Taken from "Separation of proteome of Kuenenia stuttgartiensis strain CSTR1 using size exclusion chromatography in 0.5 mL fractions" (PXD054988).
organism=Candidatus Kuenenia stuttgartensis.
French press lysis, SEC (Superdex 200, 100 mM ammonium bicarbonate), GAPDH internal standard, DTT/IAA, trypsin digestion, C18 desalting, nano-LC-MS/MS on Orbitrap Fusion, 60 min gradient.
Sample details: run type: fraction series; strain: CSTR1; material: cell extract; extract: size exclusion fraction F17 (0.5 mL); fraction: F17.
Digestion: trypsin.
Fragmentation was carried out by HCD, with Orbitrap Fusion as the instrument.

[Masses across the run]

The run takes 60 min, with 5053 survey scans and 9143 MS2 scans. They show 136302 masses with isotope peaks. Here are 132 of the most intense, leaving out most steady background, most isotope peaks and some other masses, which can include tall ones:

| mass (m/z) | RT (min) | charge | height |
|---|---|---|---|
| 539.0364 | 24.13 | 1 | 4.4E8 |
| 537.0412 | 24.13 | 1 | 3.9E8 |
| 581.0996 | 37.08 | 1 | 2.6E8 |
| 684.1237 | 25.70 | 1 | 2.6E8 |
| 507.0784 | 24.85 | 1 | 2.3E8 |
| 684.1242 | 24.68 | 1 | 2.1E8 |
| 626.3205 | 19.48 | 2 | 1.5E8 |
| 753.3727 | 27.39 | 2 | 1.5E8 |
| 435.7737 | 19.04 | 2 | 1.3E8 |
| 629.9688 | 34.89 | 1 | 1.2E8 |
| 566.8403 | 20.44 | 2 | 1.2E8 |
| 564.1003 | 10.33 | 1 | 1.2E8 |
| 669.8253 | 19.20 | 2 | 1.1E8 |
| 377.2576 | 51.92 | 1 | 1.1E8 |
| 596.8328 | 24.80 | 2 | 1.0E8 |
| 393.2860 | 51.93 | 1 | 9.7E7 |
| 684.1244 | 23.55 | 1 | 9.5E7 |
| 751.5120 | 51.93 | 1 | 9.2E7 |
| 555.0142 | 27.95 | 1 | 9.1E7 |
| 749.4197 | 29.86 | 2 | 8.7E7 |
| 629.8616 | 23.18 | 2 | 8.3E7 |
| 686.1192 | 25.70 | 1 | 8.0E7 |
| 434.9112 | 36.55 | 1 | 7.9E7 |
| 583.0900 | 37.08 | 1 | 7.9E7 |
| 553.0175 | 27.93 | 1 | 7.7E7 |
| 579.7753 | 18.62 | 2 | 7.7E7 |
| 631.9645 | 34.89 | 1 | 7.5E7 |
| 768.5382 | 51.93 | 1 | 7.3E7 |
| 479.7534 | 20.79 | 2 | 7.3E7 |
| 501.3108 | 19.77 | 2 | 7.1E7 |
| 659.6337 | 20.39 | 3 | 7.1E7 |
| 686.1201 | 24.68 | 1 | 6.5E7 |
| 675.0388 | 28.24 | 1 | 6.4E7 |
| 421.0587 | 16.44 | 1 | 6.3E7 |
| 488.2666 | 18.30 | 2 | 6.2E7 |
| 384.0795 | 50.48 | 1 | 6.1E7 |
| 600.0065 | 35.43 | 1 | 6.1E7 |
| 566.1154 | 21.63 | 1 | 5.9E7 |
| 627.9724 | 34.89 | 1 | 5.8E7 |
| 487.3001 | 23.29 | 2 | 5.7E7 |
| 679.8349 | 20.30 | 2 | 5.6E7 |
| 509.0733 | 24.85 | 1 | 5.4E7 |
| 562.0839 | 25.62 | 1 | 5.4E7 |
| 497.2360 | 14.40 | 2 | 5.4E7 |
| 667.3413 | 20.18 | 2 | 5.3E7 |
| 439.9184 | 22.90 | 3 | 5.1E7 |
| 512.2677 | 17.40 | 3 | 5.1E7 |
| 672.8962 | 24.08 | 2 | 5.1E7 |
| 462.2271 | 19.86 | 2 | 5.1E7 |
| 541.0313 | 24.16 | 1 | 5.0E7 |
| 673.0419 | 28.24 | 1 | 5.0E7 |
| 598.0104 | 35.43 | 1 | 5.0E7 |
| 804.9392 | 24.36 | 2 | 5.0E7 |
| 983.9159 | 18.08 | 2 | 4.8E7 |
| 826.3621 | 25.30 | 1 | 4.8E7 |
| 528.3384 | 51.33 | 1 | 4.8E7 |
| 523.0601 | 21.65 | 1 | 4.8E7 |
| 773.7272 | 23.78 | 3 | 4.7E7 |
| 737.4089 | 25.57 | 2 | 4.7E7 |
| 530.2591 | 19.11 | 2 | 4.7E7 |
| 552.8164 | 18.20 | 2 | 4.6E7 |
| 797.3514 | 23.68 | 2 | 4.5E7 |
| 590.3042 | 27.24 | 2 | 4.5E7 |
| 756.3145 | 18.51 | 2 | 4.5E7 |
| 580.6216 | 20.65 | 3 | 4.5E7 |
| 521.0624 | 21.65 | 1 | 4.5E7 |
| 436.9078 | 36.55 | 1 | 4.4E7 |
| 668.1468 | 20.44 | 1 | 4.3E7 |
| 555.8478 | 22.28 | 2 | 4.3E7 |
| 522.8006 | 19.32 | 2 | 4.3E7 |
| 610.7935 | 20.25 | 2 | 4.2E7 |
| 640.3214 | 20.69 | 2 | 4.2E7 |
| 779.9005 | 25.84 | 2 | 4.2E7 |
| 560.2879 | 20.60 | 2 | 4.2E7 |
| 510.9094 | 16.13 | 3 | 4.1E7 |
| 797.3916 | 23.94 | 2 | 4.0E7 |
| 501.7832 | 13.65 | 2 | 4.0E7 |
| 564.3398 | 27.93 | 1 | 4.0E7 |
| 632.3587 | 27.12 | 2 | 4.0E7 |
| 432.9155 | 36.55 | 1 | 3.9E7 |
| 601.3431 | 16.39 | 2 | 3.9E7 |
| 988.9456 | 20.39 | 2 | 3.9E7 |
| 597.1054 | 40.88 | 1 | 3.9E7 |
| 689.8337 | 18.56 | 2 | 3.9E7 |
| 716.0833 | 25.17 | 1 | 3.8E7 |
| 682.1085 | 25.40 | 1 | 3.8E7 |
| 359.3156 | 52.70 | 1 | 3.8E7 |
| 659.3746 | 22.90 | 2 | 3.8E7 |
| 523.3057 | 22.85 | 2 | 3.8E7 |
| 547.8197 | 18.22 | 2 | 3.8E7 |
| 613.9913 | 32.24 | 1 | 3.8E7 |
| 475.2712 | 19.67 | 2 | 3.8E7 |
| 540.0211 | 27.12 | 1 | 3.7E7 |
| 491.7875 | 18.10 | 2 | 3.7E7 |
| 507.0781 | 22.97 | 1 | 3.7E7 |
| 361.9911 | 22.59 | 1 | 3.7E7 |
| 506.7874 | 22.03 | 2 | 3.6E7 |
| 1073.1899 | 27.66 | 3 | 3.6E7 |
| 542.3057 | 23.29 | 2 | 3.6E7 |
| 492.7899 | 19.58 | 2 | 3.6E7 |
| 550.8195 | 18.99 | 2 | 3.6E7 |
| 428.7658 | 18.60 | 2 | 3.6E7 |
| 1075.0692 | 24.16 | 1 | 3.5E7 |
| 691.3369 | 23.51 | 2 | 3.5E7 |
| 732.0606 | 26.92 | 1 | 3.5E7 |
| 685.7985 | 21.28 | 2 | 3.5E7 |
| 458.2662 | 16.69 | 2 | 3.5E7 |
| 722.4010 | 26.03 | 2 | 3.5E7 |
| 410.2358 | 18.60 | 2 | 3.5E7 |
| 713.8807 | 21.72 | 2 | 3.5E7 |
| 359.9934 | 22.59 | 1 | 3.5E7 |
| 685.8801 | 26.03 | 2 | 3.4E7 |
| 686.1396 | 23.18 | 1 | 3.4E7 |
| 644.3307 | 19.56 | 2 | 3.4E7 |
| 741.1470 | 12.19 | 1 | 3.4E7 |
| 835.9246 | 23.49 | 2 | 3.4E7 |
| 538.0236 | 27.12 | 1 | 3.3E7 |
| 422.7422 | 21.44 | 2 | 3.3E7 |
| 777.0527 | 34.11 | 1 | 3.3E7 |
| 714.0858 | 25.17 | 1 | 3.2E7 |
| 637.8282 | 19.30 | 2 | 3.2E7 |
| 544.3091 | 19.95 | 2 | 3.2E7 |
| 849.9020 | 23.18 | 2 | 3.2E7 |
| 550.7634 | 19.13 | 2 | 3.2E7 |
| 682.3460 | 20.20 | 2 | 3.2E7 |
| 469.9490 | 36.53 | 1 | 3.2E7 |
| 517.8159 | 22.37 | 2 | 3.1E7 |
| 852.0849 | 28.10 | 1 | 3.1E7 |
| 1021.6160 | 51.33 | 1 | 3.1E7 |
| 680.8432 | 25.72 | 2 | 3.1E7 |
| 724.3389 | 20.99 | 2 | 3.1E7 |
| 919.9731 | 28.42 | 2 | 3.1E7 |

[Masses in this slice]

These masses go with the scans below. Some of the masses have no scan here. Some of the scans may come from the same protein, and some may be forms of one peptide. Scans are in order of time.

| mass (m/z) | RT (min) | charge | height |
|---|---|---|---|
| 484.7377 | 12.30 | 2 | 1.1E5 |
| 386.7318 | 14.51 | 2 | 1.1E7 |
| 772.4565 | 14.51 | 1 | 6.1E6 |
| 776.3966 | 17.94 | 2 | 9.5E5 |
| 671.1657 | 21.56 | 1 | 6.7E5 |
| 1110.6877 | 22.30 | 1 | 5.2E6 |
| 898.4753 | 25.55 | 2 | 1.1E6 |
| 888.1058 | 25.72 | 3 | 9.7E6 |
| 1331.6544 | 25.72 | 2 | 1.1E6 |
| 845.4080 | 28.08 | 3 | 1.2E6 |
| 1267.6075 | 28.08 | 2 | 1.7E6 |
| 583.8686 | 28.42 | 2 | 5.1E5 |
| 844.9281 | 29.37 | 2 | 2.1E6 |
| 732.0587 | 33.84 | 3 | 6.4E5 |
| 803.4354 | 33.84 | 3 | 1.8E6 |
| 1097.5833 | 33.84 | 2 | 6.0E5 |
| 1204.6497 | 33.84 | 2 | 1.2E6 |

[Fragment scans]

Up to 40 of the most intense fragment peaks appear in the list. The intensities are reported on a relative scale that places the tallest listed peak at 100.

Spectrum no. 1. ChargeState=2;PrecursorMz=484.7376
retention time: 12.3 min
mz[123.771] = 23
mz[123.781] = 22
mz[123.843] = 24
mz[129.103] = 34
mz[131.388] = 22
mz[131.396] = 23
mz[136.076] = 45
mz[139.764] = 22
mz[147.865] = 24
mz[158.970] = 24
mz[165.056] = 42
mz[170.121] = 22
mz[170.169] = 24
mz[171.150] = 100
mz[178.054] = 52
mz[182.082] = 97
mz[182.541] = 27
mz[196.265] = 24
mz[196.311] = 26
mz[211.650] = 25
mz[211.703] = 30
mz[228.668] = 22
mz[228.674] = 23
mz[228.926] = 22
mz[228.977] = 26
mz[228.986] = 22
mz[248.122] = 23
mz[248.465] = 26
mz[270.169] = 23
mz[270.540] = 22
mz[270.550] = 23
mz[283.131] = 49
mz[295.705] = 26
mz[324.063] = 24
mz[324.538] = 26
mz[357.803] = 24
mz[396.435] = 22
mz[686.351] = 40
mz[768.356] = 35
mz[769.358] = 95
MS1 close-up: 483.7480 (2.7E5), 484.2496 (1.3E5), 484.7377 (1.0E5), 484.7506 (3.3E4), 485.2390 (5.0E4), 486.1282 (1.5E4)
Fragment annotation:
y1 +Y	182.082
y2 +T	283.131
b7	686.351
imm. Y	136.076
Possible peptides:
1. KQTEAGATY, probability 55%
Source protein: 5-methyltetrahydrofolate:corrinoid/iron-sulfur protein co-methyltransferase (acsE, Q1PYX7, Kuenenia stuttgartiensis), if the peptide is right

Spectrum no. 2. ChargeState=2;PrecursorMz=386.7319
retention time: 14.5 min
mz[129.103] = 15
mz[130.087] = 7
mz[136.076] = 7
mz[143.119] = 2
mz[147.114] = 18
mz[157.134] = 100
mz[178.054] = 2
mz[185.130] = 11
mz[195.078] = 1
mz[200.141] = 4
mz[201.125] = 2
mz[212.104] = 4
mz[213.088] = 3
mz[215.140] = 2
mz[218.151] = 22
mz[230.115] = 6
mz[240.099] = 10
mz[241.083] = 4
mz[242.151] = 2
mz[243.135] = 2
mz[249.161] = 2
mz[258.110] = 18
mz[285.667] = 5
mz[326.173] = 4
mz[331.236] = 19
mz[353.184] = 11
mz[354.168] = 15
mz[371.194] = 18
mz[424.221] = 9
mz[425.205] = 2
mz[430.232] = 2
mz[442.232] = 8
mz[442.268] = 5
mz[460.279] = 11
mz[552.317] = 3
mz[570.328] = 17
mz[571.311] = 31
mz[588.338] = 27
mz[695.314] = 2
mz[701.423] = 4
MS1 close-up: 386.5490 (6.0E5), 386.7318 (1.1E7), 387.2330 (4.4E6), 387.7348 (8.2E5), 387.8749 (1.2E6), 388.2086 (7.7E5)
Fragment annotation:
y1 +K	147.114
y2 +A	218.151
y3 +L	331.236
y4 +E	460.279
y5 +Q	588.338
y6 +I	701.423
b2 +AI	185.130
b4 +QE	442.232
y1-H2O	129.103
y1-NH3	130.087
y2-H2O	200.141
y2-NH3	201.125
y4-H2O	442.268
y5-H2O	570.328
y5-NH3	571.311
y5-H2O++	285.667
b4-H2O	424.221
b4-NH3	425.205
a2	157.134
int EL-CO	215.140
int QE-CO	230.115
int QE-H2O	240.099
int IQ	242.151
int EL	243.135
int QE	258.110
int IQE-H2O	353.184
int IQE	371.194
Possible peptides:
1. AIQELAK, probability 99%
Source protein: 5-methyltetrahydrofolate:corrinoid/iron-sulfur protein co-methyltransferase (acsE, Q1PYX7, Kuenenia stuttgartiensis)

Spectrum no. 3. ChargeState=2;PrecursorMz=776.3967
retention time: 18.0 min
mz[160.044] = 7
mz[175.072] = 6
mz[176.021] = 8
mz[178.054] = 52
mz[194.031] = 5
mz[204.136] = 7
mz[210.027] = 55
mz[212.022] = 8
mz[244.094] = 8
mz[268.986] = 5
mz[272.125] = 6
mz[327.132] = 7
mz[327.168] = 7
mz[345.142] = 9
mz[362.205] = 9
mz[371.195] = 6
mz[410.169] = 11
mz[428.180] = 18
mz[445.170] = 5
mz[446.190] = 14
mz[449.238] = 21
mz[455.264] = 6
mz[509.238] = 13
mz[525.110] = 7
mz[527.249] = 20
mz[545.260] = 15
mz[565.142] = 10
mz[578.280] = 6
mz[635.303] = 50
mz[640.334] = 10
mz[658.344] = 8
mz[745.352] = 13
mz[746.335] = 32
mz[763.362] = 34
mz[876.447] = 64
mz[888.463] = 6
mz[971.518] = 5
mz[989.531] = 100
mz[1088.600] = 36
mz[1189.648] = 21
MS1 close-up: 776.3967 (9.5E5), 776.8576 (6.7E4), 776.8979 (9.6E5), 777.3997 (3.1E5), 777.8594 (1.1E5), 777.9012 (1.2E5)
Fragment annotation:
y2 +GK	204.136
y4 +GT	362.205
y5 +S	449.238
y6 +E	578.280
y7 +G	635.303
y8 +Q	763.362
y9 +I	876.447
y10 +L	989.531
y11 +V	1088.600
y12 +T	1189.648
b2 +SS	175.072
y8-H2O	745.352
y8-NH3	746.335
y10-H2O	971.518
b3-H2O	244.094
b4-H2O	345.142
b5-H2O	446.190
b6-H2O	545.260
b7-H2O	658.344
Possible peptides:
1. SSSTTVLIQGESGTGK, probability 99%
Source protein: Acetoacetate metabolism regulatory protein AtoC (ntrC, Q1PYM7, Kuenenia stuttgartiensis)

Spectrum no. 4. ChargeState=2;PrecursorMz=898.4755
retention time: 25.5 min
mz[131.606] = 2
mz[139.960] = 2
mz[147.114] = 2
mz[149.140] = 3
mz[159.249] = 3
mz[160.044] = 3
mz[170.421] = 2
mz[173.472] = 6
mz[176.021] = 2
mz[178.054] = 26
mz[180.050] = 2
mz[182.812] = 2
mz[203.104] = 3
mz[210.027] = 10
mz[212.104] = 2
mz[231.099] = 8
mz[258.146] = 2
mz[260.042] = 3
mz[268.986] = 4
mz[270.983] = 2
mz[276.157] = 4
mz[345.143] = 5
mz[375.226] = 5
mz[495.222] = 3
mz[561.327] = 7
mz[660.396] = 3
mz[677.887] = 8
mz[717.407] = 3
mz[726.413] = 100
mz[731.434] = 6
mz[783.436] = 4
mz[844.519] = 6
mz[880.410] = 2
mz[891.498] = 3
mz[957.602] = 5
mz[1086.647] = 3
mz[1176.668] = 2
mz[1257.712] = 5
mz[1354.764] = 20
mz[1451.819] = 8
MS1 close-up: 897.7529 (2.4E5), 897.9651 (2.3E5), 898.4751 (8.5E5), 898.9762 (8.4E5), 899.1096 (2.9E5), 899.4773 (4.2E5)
Fragment annotation:
y1 +K	147.114
y2 +E	276.157
y3 +V	375.226
y5 +SV	561.327
y6 +V	660.396
y7 +A	731.434
y8 +L	844.519
y9 +I	957.602
y10 +E	1086.647
y12 +GN	1257.712
y13 +P	1354.764
y13++	677.887
y14 +P	1451.819
y14++	726.413
y15++ +N	783.436
b2 +TE	231.099
b3 +N	345.143
y2-H2O	258.146
y14-H2O++	717.407
a2	203.104
int NP	212.104
int PPGNE	495.222
Possible peptides:
1. TENPPGNEILAVSVVEK, probability 99%
Source protein: Putative succinyl-diaminopimelate desuccinylase (dapE, Q1Q1P1, Kuenenia stuttgartiensis)

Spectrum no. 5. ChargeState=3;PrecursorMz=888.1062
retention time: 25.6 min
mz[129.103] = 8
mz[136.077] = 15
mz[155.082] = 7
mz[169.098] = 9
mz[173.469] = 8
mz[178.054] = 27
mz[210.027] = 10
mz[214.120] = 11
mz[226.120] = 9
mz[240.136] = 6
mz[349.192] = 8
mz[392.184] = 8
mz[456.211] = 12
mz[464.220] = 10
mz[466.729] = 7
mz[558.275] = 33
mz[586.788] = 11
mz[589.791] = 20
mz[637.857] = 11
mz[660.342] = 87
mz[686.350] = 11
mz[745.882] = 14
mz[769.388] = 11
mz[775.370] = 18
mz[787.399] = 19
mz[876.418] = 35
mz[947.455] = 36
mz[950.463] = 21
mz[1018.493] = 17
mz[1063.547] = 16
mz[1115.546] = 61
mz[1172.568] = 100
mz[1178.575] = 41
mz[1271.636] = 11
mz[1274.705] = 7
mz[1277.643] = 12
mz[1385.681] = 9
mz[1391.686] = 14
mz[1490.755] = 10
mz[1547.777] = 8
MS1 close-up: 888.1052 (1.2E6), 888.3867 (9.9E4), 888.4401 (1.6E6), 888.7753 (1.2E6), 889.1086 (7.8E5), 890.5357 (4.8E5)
Fragment annotation:
y3 +AMK	349.192
y4 +D	464.220
y6 +PV	660.342
y7 +D	775.370
y8 +T	876.418
y9 +A	947.455
y10 +A	1018.493
y11 +P	1115.546
y11++	558.275
y12 +G	1172.568
y12++	586.788
y13 +V	1271.636
y14 +N	1385.681
b7	686.350
b8 +T	787.399
b9 +Y	950.463
b10 +L	1063.547
b11 +D	1178.575
b11++	589.791
b12 +V	1277.643
b13 +N	1391.686
b14 +V	1490.755
b14++	745.882
b15 +G	1547.777
y1-H2O	129.103
b2-NH3	240.136
b8-H2O	769.388
b9-H2O++	466.729
int GP	155.082
int PA	169.098
int VN	214.120
int GPA	226.120
int YLD	392.184
int PAATD	456.211
imm. Y	136.077
Possible peptides:
1. KQTEAGATYLDVNVGPAATDPVDAMK, probability 99%
Source protein: 5-methyltetrahydrofolate:corrinoid/iron-sulfur protein co-methyltransferase (acsE, Q1PYX7, Kuenenia stuttgartiensis)

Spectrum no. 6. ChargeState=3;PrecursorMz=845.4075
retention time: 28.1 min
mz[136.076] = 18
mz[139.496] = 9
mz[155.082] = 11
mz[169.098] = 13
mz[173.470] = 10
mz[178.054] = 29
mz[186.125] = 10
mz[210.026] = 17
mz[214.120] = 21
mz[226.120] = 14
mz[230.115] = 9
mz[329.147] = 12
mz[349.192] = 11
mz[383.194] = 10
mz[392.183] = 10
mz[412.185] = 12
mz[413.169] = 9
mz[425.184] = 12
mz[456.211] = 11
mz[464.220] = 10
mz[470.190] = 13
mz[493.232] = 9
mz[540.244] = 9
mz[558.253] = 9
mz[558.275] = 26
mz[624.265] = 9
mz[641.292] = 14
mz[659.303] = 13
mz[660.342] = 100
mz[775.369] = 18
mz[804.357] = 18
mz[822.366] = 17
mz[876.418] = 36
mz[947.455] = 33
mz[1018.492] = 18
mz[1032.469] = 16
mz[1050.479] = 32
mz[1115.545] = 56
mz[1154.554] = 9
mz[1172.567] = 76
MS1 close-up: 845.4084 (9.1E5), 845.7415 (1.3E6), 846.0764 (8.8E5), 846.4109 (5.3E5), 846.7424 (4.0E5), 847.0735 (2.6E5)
Against scan 5, this peptide measures about 128.10 Da lighter. The peaks in common include that scan's y6, y7, y8, y9, y10, y11, y11++ and y12. Moved by the same mass: scan 5's b7 to 558.253 (b6 here), b8 to 659.303 (b7 here), b9 to 822.366 (b8 here), b11 to 1050.479 (b10 here).
Fragment annotation:
y3 +AMK	349.192
y4 +D	464.220
y6 +PV	660.342
y7 +D	775.369
y8 +T	876.418
y9 +A	947.455
y10 +A	1018.492
y11 +P	1115.545
y11++	558.275
y12 +G	1172.567
b2 +QT	230.115
b6	558.253
b7 +T	659.303
b8 +Y	822.366
b10 +LD	1050.479
y12-H2O	1154.554
b4-H2O	412.185
b4-NH3	413.169
b5-NH3	470.190
b6-H2O	540.244
b7-H2O	641.292
b8-H2O	804.357
b10-H2O	1032.469
int GP	155.082
int PA	169.098
int VN-CO	186.125
int VN	214.120
int GPA	226.120
int DVN	329.147
int PVDA	383.194
int YLD	392.183
int PAATD	456.211
int TYLD	493.232
imm. Y	136.076
Possible peptides:
1. QTEAGATYLDVNVGPAATDPVDAMK, probability 99%
Source protein: 5-methyltetrahydrofolate:corrinoid/iron-sulfur protein co-methyltransferase (acsE, Q1PYX7, Kuenenia stuttgartiensis)

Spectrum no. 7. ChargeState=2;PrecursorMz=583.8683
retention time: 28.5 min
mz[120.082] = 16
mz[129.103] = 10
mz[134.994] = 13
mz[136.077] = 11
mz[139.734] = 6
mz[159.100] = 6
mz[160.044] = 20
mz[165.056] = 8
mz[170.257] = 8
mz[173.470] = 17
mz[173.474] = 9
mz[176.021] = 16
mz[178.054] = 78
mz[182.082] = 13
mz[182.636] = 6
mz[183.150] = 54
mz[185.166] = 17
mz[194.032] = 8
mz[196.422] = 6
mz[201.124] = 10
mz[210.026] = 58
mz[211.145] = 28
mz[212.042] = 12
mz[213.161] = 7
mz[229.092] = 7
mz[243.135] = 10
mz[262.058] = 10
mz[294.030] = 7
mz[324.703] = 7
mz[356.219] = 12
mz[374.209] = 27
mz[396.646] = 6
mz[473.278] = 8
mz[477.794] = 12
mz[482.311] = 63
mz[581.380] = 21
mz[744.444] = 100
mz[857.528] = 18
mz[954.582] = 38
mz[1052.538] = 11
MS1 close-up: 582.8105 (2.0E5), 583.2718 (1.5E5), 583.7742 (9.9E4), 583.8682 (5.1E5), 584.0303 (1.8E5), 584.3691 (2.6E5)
Fragment annotation:
y4	482.311
y5 +V	581.380
y6 +Y	744.444
y7 +I	857.528
y8 +P	954.582
y8++	477.794
b2 +VL	213.161
a2	185.166
int PIY	374.209
int PIYV	473.278
imm. Y	136.077
Possible peptides:
1. VLPIYVPPLR, probability 98%
Source protein: Acetoacetate metabolism regulatory protein AtoC (ntrC, Q1PYM7, Kuenenia stuttgartiensis)

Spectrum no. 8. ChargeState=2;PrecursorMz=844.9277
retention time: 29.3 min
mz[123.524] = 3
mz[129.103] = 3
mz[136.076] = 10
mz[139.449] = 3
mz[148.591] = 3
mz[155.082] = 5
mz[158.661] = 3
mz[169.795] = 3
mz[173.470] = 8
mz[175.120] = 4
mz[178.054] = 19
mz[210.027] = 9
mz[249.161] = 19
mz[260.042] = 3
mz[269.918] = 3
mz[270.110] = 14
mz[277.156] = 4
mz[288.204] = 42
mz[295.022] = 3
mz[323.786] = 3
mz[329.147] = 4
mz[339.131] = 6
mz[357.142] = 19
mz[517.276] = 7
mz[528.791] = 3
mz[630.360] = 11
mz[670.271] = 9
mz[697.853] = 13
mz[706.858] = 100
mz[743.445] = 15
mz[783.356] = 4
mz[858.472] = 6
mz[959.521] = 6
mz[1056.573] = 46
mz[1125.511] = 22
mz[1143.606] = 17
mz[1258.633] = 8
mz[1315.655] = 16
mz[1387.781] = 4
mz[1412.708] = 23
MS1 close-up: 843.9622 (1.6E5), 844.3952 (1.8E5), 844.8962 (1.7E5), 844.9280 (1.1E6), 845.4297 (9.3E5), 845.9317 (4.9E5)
Fragment annotation:
y1 +R	175.120
y2 +I	288.204
y4 +ND	517.276
y5 +I	630.360
y6 +I	743.445
y7 +D	858.472
y8 +T	959.521
y9 +P	1056.573
y9++	528.791
y10 +S	1143.606
y11 +D	1258.633
y12 +G	1315.655
y13 +P	1412.708
y13++	706.858
b2 +YL	277.156
y13-H2O++	697.853
a2	249.161
int PG	155.082
int PGD	270.110
int PGDS	357.142
imm. Y	136.076
Possible peptides:
1. YLPGDSPTDIINDIR, probability 99%
Source protein: Putative succinyl-diaminopimelate desuccinylase (dapE, Q1Q1P1, Kuenenia stuttgartiensis)

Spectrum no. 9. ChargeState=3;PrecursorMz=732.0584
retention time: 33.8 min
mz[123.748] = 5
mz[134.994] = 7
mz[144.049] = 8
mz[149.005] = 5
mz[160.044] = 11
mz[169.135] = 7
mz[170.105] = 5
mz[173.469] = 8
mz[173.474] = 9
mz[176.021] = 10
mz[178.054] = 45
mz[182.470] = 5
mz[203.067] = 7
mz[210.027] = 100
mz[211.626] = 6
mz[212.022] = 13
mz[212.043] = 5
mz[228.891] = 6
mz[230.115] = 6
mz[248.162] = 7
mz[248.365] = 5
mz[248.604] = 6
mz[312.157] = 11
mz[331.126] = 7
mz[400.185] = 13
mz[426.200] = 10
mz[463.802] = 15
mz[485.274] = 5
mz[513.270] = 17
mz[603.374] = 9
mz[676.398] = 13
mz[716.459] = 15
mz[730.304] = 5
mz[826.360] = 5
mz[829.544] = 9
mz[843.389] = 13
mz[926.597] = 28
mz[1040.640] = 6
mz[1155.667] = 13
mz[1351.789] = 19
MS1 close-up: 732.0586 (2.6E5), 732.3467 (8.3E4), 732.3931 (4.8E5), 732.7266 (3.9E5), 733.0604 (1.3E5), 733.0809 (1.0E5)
Fragment annotation:
y2 +TK	248.162
y5 +EII	603.374
y6 +I	716.459
y7 +L	829.544
y8 +P	926.597
y8++	463.802
y9 +N	1040.640
y10 +D	1155.667
y12 +PV	1351.789
y12++	676.398
b2 +SD	203.067
b3 +Q	331.126
b7	730.304
b8 +I	843.389
b8-NH3	826.360
int PVD	312.157
int PSTN	400.185
int PVDN	426.200
int PSTNI	513.270
Possible peptides:
1. SDQPSTNIPVDNPLIEIITK, probability 99%
Source protein: Putative succinyl-diaminopimelate desuccinylase (dapE, Q1Q1P1, Kuenenia stuttgartiensis)

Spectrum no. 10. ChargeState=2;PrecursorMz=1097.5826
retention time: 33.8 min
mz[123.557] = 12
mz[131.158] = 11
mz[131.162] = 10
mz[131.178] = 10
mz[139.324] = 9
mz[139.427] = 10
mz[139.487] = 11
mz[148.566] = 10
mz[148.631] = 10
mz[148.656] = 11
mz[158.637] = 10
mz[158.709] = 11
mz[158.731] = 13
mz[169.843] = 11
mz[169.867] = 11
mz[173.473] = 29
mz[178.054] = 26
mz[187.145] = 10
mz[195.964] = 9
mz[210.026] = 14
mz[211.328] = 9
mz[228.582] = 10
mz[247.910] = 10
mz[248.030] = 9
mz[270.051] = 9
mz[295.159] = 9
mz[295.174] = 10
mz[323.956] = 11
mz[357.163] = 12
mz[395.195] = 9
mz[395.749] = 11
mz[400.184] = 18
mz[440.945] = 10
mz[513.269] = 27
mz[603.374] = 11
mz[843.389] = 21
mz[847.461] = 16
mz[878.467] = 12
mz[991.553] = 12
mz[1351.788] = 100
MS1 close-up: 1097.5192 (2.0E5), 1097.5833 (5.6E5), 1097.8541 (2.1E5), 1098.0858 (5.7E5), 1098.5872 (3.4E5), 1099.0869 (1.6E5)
Fragment annotation:
y5	603.374
y12	1351.788
b8	843.389
int PSTN	400.184
int PSTNI	513.269
Possible peptides:
1. SDQPSTNIPVDNPLIEIITK, probability 40%
Source protein: Putative succinyl-diaminopimelate desuccinylase (dapE, Q1Q1P1, Kuenenia stuttgartiensis), if the peptide is right

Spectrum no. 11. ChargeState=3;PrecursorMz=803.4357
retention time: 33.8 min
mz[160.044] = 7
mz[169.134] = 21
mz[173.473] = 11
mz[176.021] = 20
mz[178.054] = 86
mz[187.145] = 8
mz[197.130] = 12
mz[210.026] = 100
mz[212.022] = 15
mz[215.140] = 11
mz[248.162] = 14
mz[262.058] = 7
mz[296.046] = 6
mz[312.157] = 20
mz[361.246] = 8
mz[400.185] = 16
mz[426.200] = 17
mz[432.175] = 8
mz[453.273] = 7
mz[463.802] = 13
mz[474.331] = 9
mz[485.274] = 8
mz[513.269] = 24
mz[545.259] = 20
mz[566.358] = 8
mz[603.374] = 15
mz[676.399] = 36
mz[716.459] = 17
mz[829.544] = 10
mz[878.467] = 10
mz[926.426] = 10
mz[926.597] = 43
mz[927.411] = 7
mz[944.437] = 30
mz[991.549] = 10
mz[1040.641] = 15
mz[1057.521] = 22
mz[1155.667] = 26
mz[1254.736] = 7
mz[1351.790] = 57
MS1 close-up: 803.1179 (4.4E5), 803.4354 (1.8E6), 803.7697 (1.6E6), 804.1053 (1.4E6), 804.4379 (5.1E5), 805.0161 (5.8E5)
Compared with scan 9, this peptide measures about 214.13 Da heavier. The two peak together, so the shorter may have broken off the longer in the ion source. The peaks in common include that scan's y6, y7, y8, y8++, y9, y10, y12 and y12++. Shifted by that mass: scan 9's b3 to 545.259 (b5 here), b7 to 944.437 (b9 here), b8 to 1057.521 (b10 here).
Fragment annotation:
y2 +TK	248.162
y3 +I	361.246
y4 +I	474.331
y5 +E	603.374
y6 +I	716.459
y7 +L	829.544
y8 +P	926.597
y8++	463.802
y9 +N	1040.641
y10 +D	1155.667
y11 +V	1254.736
y12 +P	1351.790
y12++	676.399
b2 +IT	215.140
b5 +SDQ	545.259
b9	944.437
b10 +I	1057.521
b2-H2O	197.130
b9-H2O	926.426
b9-NH3	927.411
a2	187.145
int PVD	312.157
int PSTN	400.185
int PVDN	426.200
int TSDQ	432.175
int PLIE	453.273
int PSTNI	513.269
int PLIEI	566.358
Possible peptides:
1. ITSDQPSTNIPVDNPLIEIITK, probability 99%
Source protein: Putative succinyl-diaminopimelate desuccinylase (dapE, Q1Q1P1, Kuenenia stuttgartiensis)

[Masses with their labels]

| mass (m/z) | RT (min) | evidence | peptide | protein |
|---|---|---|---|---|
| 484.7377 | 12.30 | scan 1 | KQTEAGATY (uncertain) | acsE, if the peptide is right |
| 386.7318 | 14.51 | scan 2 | AIQELAK | acsE |
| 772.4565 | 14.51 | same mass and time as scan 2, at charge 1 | AIQELAK | acsE |
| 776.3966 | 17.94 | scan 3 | SSSTTVLIQGESGTGK | ntrC |
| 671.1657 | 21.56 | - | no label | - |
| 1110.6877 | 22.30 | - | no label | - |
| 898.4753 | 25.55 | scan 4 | TENPPGNEILAVSVVEK | dapE |
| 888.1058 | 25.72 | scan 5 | KQTEAGATYLDVNVGPAATDPVDAMK | acsE |
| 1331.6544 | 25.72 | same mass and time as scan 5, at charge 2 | KQTEAGATYLDVNVGPAATDPVDAMK | acsE |
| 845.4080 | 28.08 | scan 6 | QTEAGATYLDVNVGPAATDPVDAMK | acsE |
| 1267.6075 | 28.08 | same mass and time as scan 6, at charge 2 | QTEAGATYLDVNVGPAATDPVDAMK | acsE |
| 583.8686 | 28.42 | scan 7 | VLPIYVPPLR | ntrC |
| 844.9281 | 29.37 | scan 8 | YLPGDSPTDIINDIR | dapE |
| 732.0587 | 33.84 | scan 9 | SDQPSTNIPVDNPLIEIITK | dapE |
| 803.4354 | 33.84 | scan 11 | ITSDQPSTNIPVDNPLIEIITK | dapE |
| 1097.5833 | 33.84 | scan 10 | SDQPSTNIPVDNPLIEIITK (only a guess) | dapE, if the peptide is right |
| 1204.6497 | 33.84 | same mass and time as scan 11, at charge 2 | ITSDQPSTNIPVDNPLIEIITK | dapE |

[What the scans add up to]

- Scans 2, 5 and 6: 3 peptides of 5-methyltetrahydrofolate:corrinoid/iron-sulfur protein co-methyltransferase (acsE, Q1PYX7, Kuenenia stuttgartiensis). These scans cover residues 26-58 of its 261 residues. Scan 1 may belong here too.
- Scans 3 and 7: 2 peptides of Acetoacetate metabolism regulatory protein AtoC (ntrC, Q1PYM7, Kuenenia stuttgartiensis). These scans cover residues 167-182 and 312-321 of its 469 residues.
- Scans 4, 8, 9 and 11: 4 peptides of Putative succinyl-diaminopimelate desuccinylase (dapE, Q1Q1P1, Kuenenia stuttgartiensis). These scans cover residues 31-47, 273-287 and 305-326 of its 396 residues. Scan 10 may belong here too.